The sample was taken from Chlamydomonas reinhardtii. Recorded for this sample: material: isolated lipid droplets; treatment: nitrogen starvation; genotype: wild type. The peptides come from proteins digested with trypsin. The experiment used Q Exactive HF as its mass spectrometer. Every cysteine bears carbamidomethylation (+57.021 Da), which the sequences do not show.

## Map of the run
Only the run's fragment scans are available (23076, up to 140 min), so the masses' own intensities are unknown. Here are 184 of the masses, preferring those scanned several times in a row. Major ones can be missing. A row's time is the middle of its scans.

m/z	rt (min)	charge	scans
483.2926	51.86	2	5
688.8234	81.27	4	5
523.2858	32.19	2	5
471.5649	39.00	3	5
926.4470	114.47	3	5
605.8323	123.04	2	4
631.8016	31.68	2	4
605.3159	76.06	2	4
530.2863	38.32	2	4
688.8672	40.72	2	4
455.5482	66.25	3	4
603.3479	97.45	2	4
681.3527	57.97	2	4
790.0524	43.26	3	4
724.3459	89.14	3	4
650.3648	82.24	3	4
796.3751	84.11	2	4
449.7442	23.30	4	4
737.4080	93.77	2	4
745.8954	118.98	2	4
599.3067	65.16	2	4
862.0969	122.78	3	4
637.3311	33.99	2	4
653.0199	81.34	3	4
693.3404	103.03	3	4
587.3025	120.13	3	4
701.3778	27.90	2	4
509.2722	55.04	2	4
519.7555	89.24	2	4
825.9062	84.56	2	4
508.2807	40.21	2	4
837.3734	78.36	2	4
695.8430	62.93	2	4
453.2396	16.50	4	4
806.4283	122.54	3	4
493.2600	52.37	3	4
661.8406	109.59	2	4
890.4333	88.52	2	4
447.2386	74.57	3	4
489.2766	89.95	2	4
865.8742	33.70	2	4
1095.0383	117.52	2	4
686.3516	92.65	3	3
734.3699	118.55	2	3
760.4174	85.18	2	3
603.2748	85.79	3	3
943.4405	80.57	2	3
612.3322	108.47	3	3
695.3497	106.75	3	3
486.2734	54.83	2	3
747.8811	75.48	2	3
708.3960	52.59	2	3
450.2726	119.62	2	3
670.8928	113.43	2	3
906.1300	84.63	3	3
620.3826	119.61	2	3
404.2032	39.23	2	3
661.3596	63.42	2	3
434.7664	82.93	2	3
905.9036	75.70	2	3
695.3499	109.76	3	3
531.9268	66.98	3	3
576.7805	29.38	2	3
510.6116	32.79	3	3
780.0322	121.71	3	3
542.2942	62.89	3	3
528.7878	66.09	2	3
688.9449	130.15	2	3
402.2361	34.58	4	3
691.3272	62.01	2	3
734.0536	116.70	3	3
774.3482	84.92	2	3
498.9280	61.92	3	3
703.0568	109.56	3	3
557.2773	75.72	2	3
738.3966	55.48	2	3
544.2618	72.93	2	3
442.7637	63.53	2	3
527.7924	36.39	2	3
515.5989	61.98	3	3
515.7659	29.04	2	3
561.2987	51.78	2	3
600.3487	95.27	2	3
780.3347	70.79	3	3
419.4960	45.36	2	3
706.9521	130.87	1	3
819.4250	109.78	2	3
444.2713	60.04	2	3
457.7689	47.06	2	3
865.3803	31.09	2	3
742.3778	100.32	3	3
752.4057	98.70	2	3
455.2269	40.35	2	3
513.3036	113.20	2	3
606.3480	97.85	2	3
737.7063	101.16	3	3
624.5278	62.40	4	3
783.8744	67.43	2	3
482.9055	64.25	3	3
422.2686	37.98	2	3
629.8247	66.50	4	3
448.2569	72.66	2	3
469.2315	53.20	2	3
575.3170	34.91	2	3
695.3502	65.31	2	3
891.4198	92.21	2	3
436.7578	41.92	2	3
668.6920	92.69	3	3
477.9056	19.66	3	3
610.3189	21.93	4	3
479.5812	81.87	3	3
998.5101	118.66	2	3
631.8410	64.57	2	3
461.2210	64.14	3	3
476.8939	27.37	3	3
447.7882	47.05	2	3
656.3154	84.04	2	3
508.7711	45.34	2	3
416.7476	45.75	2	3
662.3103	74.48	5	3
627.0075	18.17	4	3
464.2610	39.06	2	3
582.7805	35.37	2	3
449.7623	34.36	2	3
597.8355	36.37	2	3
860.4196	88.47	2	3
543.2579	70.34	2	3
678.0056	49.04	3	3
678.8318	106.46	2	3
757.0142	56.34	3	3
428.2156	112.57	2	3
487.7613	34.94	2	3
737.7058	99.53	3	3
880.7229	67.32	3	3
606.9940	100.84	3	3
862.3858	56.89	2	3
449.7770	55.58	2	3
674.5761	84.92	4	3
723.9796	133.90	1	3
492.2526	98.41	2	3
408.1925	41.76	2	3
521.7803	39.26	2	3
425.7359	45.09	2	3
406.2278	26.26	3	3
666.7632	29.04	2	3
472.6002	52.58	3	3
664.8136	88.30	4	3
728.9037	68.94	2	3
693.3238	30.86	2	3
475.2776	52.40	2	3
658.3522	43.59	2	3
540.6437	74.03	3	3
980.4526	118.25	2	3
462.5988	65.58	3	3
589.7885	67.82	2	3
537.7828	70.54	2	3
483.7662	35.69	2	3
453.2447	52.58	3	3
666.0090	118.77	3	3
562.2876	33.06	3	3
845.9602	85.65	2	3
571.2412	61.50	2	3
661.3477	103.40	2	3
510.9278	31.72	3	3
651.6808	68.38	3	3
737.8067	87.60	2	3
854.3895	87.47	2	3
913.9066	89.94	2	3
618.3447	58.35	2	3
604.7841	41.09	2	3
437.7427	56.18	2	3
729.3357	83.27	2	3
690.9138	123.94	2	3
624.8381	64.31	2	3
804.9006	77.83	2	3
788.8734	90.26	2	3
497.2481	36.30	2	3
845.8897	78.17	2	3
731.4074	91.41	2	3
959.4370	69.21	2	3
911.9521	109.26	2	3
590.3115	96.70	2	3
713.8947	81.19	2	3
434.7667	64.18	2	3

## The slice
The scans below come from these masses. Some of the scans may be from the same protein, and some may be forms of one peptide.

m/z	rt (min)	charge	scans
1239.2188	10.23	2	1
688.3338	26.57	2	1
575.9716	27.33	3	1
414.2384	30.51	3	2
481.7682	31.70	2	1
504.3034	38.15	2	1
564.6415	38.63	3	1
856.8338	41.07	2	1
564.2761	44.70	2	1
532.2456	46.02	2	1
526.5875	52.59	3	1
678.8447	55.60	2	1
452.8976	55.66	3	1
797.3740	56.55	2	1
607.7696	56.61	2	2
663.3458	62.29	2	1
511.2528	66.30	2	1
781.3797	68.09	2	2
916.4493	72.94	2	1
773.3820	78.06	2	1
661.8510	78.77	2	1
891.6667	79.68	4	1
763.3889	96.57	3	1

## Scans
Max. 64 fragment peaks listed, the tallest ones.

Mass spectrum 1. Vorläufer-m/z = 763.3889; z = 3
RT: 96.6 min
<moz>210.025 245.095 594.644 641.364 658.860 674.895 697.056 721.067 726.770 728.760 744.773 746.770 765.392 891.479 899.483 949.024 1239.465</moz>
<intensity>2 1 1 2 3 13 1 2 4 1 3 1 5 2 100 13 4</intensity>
Rank 1: M(+15.99)PM(+15.99)VPQQYPAEVRDVLVQR
Conf.: 60%
Other candidates: none of these (40%)
From: Uncharacterized protein (CHLRE_01g007850v5, A8JCW1), if the peptide is right
Peak assignments:
* 245.095 = b2+
* 641.364 = y11++
* 899.483 = y15++
* 949.024 = y16++

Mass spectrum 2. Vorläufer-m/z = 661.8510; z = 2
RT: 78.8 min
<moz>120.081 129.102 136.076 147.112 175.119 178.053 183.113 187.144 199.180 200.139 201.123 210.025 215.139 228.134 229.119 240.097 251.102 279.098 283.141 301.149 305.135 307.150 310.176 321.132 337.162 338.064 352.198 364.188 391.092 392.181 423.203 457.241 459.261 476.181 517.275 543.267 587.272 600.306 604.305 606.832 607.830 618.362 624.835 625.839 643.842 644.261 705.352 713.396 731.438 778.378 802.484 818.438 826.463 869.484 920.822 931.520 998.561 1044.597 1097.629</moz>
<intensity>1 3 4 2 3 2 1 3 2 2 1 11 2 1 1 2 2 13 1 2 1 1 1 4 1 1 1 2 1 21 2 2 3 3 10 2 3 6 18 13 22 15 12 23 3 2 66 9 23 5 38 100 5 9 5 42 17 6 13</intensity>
Rank 1: YDLIITSPSGTR
Conf.: 99%
From: GOLD domain-containing protein (CHLRE_17g731150v5, A0A2K3CQZ4)
Peak assignments:
* 136.076 = imm. Y
* 175.119 = y1+
* 187.144 = internal-IT-CO
* 201.123 = internal-DL-CO
* 215.139 = internal-IT
* 229.119 = internal-DL
* 251.102 = a2+
* 279.098 = b2+
* 364.188 = a3+
* 392.181 = b3+
* 517.275 = y5+
* 604.305 = y6+
* 705.352 = y7+
* 818.438 = y8+
* 931.520 = y9+
* 1044.597 = y10+

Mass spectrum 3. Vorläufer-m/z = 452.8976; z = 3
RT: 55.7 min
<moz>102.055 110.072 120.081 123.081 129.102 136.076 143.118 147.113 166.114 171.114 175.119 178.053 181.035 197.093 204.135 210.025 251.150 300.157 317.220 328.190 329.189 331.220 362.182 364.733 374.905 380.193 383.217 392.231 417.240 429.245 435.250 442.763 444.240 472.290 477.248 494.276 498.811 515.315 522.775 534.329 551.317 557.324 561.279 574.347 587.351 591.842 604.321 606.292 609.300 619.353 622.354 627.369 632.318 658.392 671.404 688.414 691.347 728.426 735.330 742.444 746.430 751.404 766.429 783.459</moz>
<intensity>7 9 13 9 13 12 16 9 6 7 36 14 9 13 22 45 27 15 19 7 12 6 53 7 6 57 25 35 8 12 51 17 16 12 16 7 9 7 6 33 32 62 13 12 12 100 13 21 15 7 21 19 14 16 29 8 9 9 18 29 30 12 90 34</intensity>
Rank 1: HLEPEEASFIGK
Conf.: 99%
From: Mitochondrial NADH:ubiquinone oxidoreductase 32 kDa subunit (Gclp1, Q6S7R7)
Peak assignments:
* 102.055 = imm. E
* 110.072 = imm. H
* 120.081 = imm. F
* 129.102 = y1-H2O+
* 147.113 = y1+
* 204.135 = y2+
* 251.150 = b2+
* 317.220 = y3+
* 362.182 = b3-H2O+
* 380.193 = b3+
* 477.248 = b4+
* 551.317 = y5+
* 606.292 = b5+
* 622.354 = y6+
* 735.330 = b6+
* 751.404 = y7+

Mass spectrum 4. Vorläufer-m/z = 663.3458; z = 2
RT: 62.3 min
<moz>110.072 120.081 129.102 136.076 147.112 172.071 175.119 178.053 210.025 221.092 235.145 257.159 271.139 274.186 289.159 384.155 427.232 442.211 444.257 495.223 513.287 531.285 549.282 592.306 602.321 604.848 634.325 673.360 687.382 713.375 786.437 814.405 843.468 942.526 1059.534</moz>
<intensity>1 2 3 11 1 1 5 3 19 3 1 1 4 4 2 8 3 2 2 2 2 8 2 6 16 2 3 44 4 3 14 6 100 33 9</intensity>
Rank 1: YGYVGIAASPATR
Conf.: 99%
From: DEX1 C-terminal domain-containing protein (CHLRE_04g214097v5, A0A2K3DT90)
Peak assignments:
* 136.076 = imm. Y
* 175.119 = y1+
* 221.092 = b2+
* 384.155 = b3+
* 427.232 = y4-NH3+
* 444.257 = y4+
* 513.287 = y5-H2O+
* 531.285 = y5+
* 602.321 = y6+
* 673.360 = y7+
* 786.437 = y8+
* 843.468 = y9+
* 942.526 = y10+

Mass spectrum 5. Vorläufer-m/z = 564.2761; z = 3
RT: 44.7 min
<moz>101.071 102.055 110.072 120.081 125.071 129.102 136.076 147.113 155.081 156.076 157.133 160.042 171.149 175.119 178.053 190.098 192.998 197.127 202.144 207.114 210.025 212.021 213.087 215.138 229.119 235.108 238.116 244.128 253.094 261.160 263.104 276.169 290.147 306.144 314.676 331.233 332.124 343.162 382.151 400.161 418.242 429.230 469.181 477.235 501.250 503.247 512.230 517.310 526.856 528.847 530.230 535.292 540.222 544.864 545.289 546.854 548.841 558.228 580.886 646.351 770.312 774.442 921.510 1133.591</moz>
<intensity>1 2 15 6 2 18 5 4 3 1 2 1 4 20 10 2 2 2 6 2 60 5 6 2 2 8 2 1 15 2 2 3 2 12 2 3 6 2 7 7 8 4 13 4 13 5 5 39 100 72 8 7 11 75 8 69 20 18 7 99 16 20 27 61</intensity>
Rank 1: HDFSAPDFKEVKDR
Conf.: 99%
From: Uncharacterized protein (CHLRE_01g007850v5, A8JCW1)
Peak assignments:
* 102.055 = imm. E
* 110.072 = imm. H
* 120.081 = imm. F
* 175.119 = y1+
* 253.094 = b2+
* 290.147 = y2+
* 306.144 = internal-FSA
* 314.676 = y5-H2O++
* 382.151 = b3-H2O+
* 400.161 = b3+
* 418.242 = y3+
* 469.181 = b4-H2O+
* 517.310 = y4+
* 540.222 = b5-H2O+
* 558.228 = b5+
* 646.351 = y5+
* 770.312 = b7+
* 774.442 = y6+
* 921.510 = y7+
* 1133.591 = y9+

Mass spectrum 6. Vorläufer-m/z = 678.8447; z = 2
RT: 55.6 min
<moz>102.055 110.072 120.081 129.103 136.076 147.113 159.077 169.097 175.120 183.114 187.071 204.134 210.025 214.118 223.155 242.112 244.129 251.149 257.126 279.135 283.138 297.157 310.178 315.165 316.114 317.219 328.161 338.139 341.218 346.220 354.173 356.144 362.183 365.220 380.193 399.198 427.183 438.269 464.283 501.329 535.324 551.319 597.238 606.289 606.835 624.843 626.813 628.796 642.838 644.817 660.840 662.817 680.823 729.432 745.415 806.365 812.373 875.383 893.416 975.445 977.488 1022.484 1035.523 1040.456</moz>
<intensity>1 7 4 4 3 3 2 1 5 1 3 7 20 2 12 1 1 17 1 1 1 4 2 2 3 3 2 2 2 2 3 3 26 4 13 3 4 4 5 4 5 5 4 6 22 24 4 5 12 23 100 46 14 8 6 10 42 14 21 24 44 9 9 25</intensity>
The same neutral mass as scan 3, at another charge and at about the same time. Recurring here: scan 3's b2+, b3+, b5+, y1+, y2+, y3+ and y5+.
Rank 1: HLEPEEASFIGK
Conf.: 99%
From: Mitochondrial NADH:ubiquinone oxidoreductase 32 kDa subunit (Gclp1, Q6S7R7)
Peak assignments:
* 102.055 = imm. E
* 110.072 = imm. H
* 120.081 = imm. F
* 129.103 = y1-H2O+
* 147.113 = y1+
* 204.134 = y2+
* 223.155 = a2+
* 251.149 = b2+
* 317.219 = y3+
* 356.144 = internal-EPE
* 362.183 = b3-H2O+
* 380.193 = b3+
* 427.183 = internal-PEEA
* 464.283 = y4+
* 551.319 = y5+
* 606.289 = b5+
* 806.365 = b7+
* 875.383 = b8-H2O+
* 977.488 = y9+
* 1040.456 = b9+

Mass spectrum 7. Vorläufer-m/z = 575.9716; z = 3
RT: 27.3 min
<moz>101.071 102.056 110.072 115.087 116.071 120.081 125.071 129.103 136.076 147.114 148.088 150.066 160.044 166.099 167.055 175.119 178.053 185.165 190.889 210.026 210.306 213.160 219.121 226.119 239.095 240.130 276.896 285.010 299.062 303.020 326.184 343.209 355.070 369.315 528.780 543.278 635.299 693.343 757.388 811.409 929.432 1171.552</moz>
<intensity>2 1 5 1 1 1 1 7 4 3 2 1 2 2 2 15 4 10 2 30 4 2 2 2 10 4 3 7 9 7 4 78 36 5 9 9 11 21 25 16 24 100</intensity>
Rank 1: IVQNNTGASNRLDPAR
Conf.: 90%
From: Ketoreductase domain-containing protein (CHLRE_02g103100v5, A8I4J6)
Peak assignments:
* 101.071 = imm. Q
* 175.119 = y1+
* 185.165 = a2+
* 213.160 = b2+
* 326.184 = y3-NH3+
* 343.209 = y3+
* 528.780 = y10++
* 693.343 = y13++
* 757.388 = y14++

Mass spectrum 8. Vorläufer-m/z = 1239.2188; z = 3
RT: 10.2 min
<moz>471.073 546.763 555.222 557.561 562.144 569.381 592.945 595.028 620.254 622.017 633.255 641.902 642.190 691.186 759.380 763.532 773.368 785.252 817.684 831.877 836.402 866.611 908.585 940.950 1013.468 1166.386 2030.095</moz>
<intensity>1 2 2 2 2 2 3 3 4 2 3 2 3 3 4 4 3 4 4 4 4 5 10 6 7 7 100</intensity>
Rank 1: no reliable match

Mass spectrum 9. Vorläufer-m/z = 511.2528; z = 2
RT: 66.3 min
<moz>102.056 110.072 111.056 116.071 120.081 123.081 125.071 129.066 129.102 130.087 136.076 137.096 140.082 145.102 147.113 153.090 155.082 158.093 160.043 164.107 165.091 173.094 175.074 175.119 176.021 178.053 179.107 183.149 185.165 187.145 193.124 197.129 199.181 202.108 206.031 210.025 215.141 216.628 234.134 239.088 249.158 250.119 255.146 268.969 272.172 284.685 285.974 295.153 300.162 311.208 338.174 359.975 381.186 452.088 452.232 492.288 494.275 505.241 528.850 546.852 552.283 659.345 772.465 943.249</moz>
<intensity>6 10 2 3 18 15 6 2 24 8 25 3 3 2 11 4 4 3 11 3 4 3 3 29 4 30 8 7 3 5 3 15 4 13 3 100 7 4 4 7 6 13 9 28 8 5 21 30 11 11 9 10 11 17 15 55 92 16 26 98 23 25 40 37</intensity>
Rank 1: no reliable match

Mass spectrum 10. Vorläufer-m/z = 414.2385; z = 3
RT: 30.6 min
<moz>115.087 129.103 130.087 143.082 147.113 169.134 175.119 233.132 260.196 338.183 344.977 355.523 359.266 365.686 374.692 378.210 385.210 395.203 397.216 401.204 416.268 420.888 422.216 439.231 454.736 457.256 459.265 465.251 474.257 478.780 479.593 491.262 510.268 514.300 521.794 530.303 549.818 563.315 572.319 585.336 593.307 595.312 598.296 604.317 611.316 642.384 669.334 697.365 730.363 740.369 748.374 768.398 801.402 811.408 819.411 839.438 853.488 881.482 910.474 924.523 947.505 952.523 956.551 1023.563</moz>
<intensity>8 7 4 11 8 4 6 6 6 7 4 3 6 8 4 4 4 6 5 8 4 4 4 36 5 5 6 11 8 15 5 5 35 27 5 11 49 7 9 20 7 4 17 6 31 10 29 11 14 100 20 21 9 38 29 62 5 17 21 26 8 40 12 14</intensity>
Rank 1: AAAASARPADVLK
Conf.: 99%
From: Proton pump-interactor 1 (CHLRE_03g194350v5, A0A2K3DYI3)
Peak assignments:
* 115.087 = a2+
* 129.103 = y1-H2O+
* 130.087 = y1-NH3+
* 143.082 = b2+
* 147.113 = y1+
* 260.196 = y2+
* 359.266 = y3+
* 478.780 = y9++
* 491.262 = b11++
* 514.300 = y10++
* 549.818 = y11++
* 585.336 = y12++
* 642.384 = y6+
* 956.551 = y9+

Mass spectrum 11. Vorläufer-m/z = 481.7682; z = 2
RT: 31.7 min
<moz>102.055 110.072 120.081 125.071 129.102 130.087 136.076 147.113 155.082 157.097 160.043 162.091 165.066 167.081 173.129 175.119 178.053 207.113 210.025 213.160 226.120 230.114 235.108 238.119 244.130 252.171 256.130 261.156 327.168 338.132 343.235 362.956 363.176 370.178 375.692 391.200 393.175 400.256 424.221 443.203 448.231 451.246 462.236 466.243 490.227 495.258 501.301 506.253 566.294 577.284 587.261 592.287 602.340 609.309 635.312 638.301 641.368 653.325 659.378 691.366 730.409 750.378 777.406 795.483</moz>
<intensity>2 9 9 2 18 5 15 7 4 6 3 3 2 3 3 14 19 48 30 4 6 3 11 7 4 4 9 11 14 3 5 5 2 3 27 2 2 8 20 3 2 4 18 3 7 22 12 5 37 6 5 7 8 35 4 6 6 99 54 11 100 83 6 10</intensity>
Rank 1: VLPSAAYNK
Conf.: 99%
From: Uncharacterized protein (CHLRE_18g748297v5, A0A2K3CNH2)
Peak assignments:
* 129.102 = y1-H2O+
* 130.087 = y1-NH3+
* 136.076 = imm. Y
* 147.113 = y1+
* 213.160 = b2+
* 230.114 = internal-SAA
* 238.119 = internal-PSA-H2O
* 244.130 = y2-NH3+
* 256.130 = internal-PSA
* 261.156 = y2+
* 327.168 = y6++
* 375.692 = y7++
* 393.175 = internal-SAAY
* 424.221 = y3+
* 490.227 = internal-PSAAY
* 495.258 = y4+
* 566.294 = y5+
* 635.312 = y6-H2O+
* 653.325 = y6+
* 750.378 = y7+
Another precursor seems to contribute: SFAGTTGPVK [z=2] - b2+ 235.108, y3+ 343.235, y4+ 400.256, y5+ 501.301, y8+ 730.409

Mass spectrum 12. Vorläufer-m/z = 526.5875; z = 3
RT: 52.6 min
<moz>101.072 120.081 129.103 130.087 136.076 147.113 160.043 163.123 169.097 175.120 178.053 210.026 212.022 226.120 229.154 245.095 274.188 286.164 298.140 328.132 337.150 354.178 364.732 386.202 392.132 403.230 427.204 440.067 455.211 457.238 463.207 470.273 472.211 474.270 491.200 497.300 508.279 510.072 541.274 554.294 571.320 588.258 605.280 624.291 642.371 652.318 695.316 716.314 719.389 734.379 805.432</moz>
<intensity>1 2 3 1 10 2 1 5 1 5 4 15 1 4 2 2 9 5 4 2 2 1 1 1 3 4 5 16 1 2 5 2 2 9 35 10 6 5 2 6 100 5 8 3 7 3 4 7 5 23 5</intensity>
Rank 1: M(+15.99)PM(+15.99)VPQQYPAEVR
Conf.: 99%
From: Uncharacterized protein (CHLRE_01g007850v5, A8JCW1)
Peak assignments:
* 101.072 = imm. Q
* 136.076 = imm. Y
* 169.097 = internal-PA
* 175.120 = y1+
* 226.120 = internal-PQ
* 245.095 = b2+
* 274.188 = y2+
* 286.164 = y5++
* 298.140 = internal-PAE
* 328.132 = b3-CH4SO+
* 354.178 = internal-PQQ
* 386.202 = y3-NH3+
* 392.132 = b3+
* 403.230 = y3+
* 427.204 = b4-CH4SO+
* 457.238 = y4-NH3+
* 463.207 = a4+
* 474.270 = y4+
* 491.200 = b4+
* 554.294 = y5-NH3+
* 571.320 = y5+
* 588.258 = b5+
* 652.318 = b6-CH4SO+
* 716.314 = b6+
* 734.379 = y6+

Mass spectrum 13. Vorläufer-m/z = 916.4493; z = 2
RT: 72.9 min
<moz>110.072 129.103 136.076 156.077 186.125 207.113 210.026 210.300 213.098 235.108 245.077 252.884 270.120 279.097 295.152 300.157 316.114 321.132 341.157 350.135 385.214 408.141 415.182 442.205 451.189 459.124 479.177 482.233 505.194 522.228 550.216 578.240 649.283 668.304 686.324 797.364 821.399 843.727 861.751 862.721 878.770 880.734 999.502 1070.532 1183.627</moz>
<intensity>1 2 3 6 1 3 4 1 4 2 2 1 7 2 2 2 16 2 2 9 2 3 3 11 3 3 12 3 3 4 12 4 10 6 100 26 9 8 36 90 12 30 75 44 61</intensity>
Rank 1: AYDEAVLAGKQPFTAGGH
Conf.: 99%
From: Uncharacterized protein (CHLRE_09g402300v5, A8J1J8)
Peak assignments:
* 110.072 = imm. H
* 136.076 = imm. Y
* 156.077 = y1+
* 186.125 = internal-GK
* 207.113 = a2+
* 213.098 = y2+
* 235.108 = b2+
* 245.077 = internal-DE
* 270.120 = y3+
* 279.097 = internal-YD
* 300.157 = internal-EAV
* 316.114 = internal-DEA
* 341.157 = y4+
* 350.135 = b3+
* 408.141 = internal-YDE
* 415.182 = internal-DEAV
* 442.205 = y5+
* 479.177 = b4+
* 550.216 = b5+
* 649.283 = b6+
* 686.324 = y7+
* 797.364 = y8-NH3+
* 999.502 = y10+
* 1070.532 = y11+
* 1183.627 = y12+

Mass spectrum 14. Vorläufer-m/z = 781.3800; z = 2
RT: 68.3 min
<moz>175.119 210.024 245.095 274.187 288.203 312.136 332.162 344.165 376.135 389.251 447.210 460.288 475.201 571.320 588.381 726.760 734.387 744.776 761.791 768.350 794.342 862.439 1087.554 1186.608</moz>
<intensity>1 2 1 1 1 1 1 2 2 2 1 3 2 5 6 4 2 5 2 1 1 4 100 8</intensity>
Against scan 12, the neutral mass is about 16.00 Da lighter. Shared peaks include that scan's b2+, y1+, y2+, y5+ and y6+. Shifted by that mass: scan 12's b3+ to 376.135, b4+ to 475.201.
Rank 1: M(+15.99)PMVPQQYPAEVR
Conf.: 95%
From: Uncharacterized protein (CHLRE_01g007850v5, A8JCW1)
Peak assignments:
* 175.119 = y1+
* 245.095 = b2+
* 274.187 = y2+
* 312.136 = b3-CH4SO+
* 332.162 = internal-YPA
* 376.135 = b3+
* 447.210 = a4+
* 475.201 = b4+
* 571.320 = y5+
* 734.387 = y6+
* 862.439 = y7+
* 1087.554 = y9+
* 1186.608 = y10+

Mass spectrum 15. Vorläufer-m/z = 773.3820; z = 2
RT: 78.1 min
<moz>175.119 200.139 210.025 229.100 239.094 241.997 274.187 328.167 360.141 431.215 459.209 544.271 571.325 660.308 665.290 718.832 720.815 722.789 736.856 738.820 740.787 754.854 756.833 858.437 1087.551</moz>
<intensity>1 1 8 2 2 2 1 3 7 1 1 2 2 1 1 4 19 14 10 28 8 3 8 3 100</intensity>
Compared with scan 14, the neutral mass is about 16.00 Da lighter. The peaks in common include scan 14's y1+, y2+ and y9+. Shifted by that mass: that scan's b2+ to 229.100, b3+ to 360.141, b4+ to 459.209.
Rank 1: MPMVPQQYPAEVR
Conf.: 99%
From: Uncharacterized protein (CHLRE_01g007850v5, A8JCW1)
Peak assignments:
* 175.119 = y1+
* 229.100 = b2+
* 274.187 = y2+
* 328.167 = internal-PMV
* 360.141 = b3+
* 431.215 = a4+
* 459.209 = b4+
* 1087.551 = y9+

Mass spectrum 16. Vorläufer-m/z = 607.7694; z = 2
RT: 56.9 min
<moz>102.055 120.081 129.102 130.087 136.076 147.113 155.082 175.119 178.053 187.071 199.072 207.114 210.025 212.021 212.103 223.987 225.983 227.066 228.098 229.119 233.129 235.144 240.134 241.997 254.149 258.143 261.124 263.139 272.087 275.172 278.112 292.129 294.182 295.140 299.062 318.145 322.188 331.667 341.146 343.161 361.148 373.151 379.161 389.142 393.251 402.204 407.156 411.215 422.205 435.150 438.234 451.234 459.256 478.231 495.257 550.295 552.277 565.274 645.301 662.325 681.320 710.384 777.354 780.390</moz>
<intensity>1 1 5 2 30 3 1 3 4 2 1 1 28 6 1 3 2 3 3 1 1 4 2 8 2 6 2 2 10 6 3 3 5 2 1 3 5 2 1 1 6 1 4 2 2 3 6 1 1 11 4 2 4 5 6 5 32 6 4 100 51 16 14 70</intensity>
Rank 1: no reliable match

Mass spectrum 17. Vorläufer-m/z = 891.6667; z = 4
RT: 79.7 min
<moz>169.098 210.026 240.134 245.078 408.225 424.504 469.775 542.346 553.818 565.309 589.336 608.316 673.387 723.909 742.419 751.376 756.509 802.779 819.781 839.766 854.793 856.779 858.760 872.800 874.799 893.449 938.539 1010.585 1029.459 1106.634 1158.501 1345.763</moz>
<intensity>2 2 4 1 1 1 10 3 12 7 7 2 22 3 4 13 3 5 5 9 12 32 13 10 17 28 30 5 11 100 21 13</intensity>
Rank 1: RPPVDADYDEGDADDELDETPAAPAPVAEAAKPR
Conf.: 90%
From: Proton pump-interactor 1 (CHLRE_03g194350v5, A0A2K3DYI3)
Peak assignments:
* 169.098 = internal-PA
* 240.134 = internal-PAA
* 245.078 = internal-DE
* 408.225 = internal-PAAPA
* 469.775 = y9++
* 542.346 = y5+
* 553.818 = y11++
* 565.309 = b5+
* 589.336 = y12++
* 673.387 = y14++
* 723.909 = y15++
* 742.419 = y7+
* 751.376 = b7+
* 938.539 = y9+
* 1029.459 = b9+
* 1106.634 = y11+
* 1158.501 = b10+
* 1345.763 = y14+

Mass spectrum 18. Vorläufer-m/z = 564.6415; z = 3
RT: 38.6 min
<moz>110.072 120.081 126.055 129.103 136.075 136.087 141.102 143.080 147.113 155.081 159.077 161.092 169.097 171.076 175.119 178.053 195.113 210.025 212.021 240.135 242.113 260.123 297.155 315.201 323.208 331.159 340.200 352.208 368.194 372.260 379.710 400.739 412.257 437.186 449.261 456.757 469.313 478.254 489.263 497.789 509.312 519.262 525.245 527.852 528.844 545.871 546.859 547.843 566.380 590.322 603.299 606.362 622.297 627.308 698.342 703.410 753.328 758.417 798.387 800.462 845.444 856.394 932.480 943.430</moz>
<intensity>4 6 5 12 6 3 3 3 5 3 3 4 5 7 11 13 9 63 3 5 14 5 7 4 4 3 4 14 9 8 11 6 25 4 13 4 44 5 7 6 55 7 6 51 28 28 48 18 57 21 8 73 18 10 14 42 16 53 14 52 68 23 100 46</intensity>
Rank 1: STAAPAAGAPPPPPPPPAK
Conf.: 99%
From: NADH dehydrogenase [ubiquinone] flavoprotein 1, mitochondrial (CHLRE_10g422600v5, A8ICJ1)
Peak assignments:
* 129.103 = y1-H2O+
* 147.113 = y1+
* 161.092 = a2+
* 171.076 = b2-H2O+
* 240.135 = internal-AAP
* 242.113 = b3-H2O+
* 260.123 = b3+
* 297.155 = internal-PAAG
* 315.201 = y3+
* 331.159 = b4+
* 352.208 = y7++
* 368.194 = internal-PAAGA
* 400.739 = y8++
* 412.257 = y4+
* 449.261 = y9++
* 497.789 = y10++
* 509.312 = y5+
* 606.362 = y6+
* 627.308 = b8+
* 698.342 = b9+
* 703.410 = y7+
* 800.462 = y8+

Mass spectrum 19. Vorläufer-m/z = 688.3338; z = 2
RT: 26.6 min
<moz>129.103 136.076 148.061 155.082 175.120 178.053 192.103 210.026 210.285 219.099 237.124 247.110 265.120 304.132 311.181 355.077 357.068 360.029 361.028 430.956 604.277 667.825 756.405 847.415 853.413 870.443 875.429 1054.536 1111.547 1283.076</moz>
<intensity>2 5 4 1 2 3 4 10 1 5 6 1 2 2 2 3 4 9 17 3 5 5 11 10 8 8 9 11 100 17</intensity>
Rank 1: YTGPSNARPAAAAE
Conf.: 99%
From: Uncharacterized protein (CHLRE_02g082700v5, A0A2K3E0L0)
Peak assignments:
* 136.076 = imm. Y
* 148.061 = y1+
* 155.082 = internal-GP
* 219.099 = y2+
* 237.124 = a2+
* 247.110 = b2-H2O+
* 265.120 = b2+
* 304.132 = b3-H2O+
* 756.405 = y8+
* 847.415 = b8+
* 853.413 = y9-NH3+
* 870.443 = y9+
* 1054.536 = y11+
* 1111.547 = y12+

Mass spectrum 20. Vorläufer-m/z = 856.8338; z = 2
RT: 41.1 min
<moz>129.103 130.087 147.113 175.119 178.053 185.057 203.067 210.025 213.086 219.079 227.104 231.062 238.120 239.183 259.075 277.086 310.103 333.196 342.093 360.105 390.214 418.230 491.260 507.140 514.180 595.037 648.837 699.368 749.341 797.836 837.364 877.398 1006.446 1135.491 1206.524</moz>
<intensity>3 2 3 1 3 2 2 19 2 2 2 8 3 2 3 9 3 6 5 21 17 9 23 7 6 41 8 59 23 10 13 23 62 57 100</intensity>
Rank 1: DDEM(+15.99)AEEQEETGWK
Conf.: 99%
From: Transmembrane 9 superfamily member (CHLRE_16g675958v5, A0A2K3CTZ8)
Peak assignments:
* 129.103 = y1-H2O+
* 130.087 = y1-NH3+
* 147.113 = y1+
* 203.067 = a2+
* 219.079 = internal-M(+15.99)A
* 231.062 = b2+
* 259.075 = internal-EM(+15.99)-H2O
* 277.086 = internal-EM(+15.99)
* 333.196 = y2+
* 342.093 = b3-H2O+
* 360.105 = b3+
* 390.214 = y3+
* 491.260 = y4+
* 507.140 = b4+
* 514.180 = b5-CH4SO+
* 749.341 = y6+
* 877.398 = y7+
* 1006.446 = y8+
* 1135.491 = y9+
* 1206.524 = y10+

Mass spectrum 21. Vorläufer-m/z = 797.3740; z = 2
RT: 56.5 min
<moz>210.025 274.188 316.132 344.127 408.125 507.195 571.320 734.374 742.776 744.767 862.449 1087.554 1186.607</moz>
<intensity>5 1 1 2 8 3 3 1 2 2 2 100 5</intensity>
Against scan 12, this peptide measures about 15.99 Da heavier. Shared peaks include that scan's y2+, y5+ and y6+. Shifted by that mass: that scan's b3+ to 408.125, b4+ to 507.195.
Rank 1: M(+31.99)PM(+15.99)VPQQYPAEVR
Conf.: 85%
Other candidates: none of these (15%)
From: Uncharacterized protein (CHLRE_01g007850v5, A8JCW1)
Peak assignments:
* 274.188 = y2+
* 344.127 = b3-CH4SO+
* 408.125 = b3+
* 507.195 = b4+
* 571.320 = y5+
* 734.374 = y6+
* 862.449 = y7+
* 1087.554 = y9+
* 1186.607 = y10+

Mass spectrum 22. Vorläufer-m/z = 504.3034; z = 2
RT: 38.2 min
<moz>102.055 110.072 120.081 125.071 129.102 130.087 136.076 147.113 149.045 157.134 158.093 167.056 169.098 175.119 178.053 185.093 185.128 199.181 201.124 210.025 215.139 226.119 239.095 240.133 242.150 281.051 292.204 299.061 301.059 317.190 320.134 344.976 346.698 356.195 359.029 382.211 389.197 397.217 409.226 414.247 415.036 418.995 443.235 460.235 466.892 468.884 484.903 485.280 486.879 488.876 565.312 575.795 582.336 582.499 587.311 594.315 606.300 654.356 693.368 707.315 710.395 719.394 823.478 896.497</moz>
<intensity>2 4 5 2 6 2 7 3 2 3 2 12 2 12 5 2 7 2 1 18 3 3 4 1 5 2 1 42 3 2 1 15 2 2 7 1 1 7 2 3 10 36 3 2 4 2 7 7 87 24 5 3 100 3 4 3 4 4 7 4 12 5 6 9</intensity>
Rank 1: IALQPAPAAR
Conf.: 99%
From: Metallo-beta-lactamase domain-containing protein (CHLRE_07g321900v5, A0A2K3DJ37)
Peak assignments:
* 157.134 = a2+
* 158.093 = y1-NH3+
* 175.119 = y1+
* 185.128 = b2+
* 240.133 = internal-APA
* 317.190 = y3+
* 397.217 = y4-NH3+
* 414.247 = y4+
* 485.280 = y5+
* 565.312 = y6-NH3+
* 582.336 = y6+
* 693.368 = y7-NH3+
* 710.395 = y7+
* 823.478 = y8+

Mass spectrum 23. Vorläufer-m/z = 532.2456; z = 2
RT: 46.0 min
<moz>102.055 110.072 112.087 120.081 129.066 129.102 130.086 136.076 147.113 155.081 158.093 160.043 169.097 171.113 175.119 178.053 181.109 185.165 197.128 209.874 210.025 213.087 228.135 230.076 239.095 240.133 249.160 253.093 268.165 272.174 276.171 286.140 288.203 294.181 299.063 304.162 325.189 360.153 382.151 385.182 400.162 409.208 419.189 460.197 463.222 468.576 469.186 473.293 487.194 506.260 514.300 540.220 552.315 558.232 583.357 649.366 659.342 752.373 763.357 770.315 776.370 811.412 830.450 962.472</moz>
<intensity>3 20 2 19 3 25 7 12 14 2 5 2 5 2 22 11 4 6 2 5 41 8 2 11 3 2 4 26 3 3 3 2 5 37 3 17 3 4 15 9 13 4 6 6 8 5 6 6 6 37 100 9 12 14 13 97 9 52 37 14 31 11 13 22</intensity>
Relative to scan 5, this peptide measures about 627.33 Da lighter. Shared peaks include that scan's b2+, b3+, b5+ and b7+. Shifted by that mass: that scan's y6+ to 147.113 (y1+ here), y7+ to 294.181 (y2+ here), y9+ to 506.260 (y4+ here).
Rank 1: HDFSAPDFK
Conf.: 99%
From: Uncharacterized protein (CHLRE_01g007850v5, A8JCW1)
Peak assignments:
* 110.072 = imm. H
* 120.081 = imm. F
* 129.102 = y1-H2O+
* 130.086 = y1-NH3+
* 147.113 = y1+
* 253.093 = b2+
* 276.171 = y2-H2O+
* 294.181 = y2+
* 360.153 = internal-PDF
* 382.151 = b3-H2O+
* 400.162 = b3+
* 409.208 = y3+
* 469.186 = b4-H2O+
* 487.194 = b4+
* 506.260 = y4+
* 540.220 = b5-H2O+
* 558.232 = b5+
* 770.315 = b7+

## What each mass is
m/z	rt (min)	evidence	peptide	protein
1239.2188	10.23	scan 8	unknown	-
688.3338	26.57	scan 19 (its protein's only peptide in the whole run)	YTGPSNARPAAAAE	Uncharacterized protein (A0A2K3E0L0) (rests on one peptide)
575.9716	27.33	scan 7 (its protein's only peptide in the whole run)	IVQNNTGASNRLDPAR	Ketoreductase domain-containing protein (A8I4J6) (rests on one peptide)
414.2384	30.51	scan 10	AAAASARPADVLK	Proton pump-interactor 1 (A0A2K3DYI3)
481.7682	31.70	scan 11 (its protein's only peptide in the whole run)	VLPSAAYNK	Uncharacterized protein (A0A2K3CNH2) (rests on one peptide)
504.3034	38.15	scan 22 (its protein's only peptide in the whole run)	IALQPAPAAR	Metallo-beta-lactamase domain-containing protein (A0A2K3DJ37) (rests on one peptide)
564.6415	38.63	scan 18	STAAPAAGAPPPPPPPPAK	NADH dehydrogenase [ubiquinone] flavoprotein 1, mitochondrial (A8ICJ1)
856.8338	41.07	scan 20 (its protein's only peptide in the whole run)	DDEM(+15.99)AEEQEETGWK	Transmembrane 9 superfamily member (A0A2K3CTZ8) (rests on one peptide)
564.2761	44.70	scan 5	HDFSAPDFKEVKDR	Uncharacterized protein (A8JCW1)
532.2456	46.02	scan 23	HDFSAPDFK	Uncharacterized protein (A8JCW1)
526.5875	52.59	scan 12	M(+15.99)PM(+15.99)VPQQYPAEVR	Uncharacterized protein (A8JCW1)
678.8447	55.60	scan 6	HLEPEEASFIGK	Gclp1
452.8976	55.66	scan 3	HLEPEEASFIGK	Gclp1
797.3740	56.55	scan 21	M(+31.99)PM(+15.99)VPQQYPAEVR	Uncharacterized protein (A8JCW1)
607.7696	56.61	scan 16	unknown	-
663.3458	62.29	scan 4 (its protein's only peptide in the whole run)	YGYVGIAASPATR	DEX1 C-terminal domain-containing protein (A0A2K3DT90) (rests on one peptide)
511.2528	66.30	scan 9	unknown	-
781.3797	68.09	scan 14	M(+15.99)PMVPQQYPAEVR	Uncharacterized protein (A8JCW1)
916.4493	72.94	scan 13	AYDEAVLAGKQPFTAGGH	Uncharacterized protein (A8J1J8)
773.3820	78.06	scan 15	MPMVPQQYPAEVR	Uncharacterized protein (A8JCW1)
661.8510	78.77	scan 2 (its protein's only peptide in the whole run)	YDLIITSPSGTR	GOLD domain-containing protein (A0A2K3CQZ4) (rests on one peptide)
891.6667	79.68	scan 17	RPPVDADYDEGDADDELDETPAAPAPVAEAAKPR	Proton pump-interactor 1 (A0A2K3DYI3)
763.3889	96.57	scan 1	M(+15.99)PM(+15.99)VPQQYPAEVRDVLVQR (uncertain)	Uncharacterized protein (A8JCW1), if the peptide is right

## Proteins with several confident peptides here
- Scans 5, 12, 14, 15, 21 and 23: 3 peptides of Uncharacterized protein (CHLRE_01g007850v5, A8JCW1). These scans cover residues 102-114 and 127-140 of its 149 residues. Scan 1 may belong here too.
- Scans 10 and 17: 2 peptides of Proton pump-interactor 1 (CHLRE_03g194350v5, A0A2K3DYI3). These scans cover residues 427-473 of its 652 residues.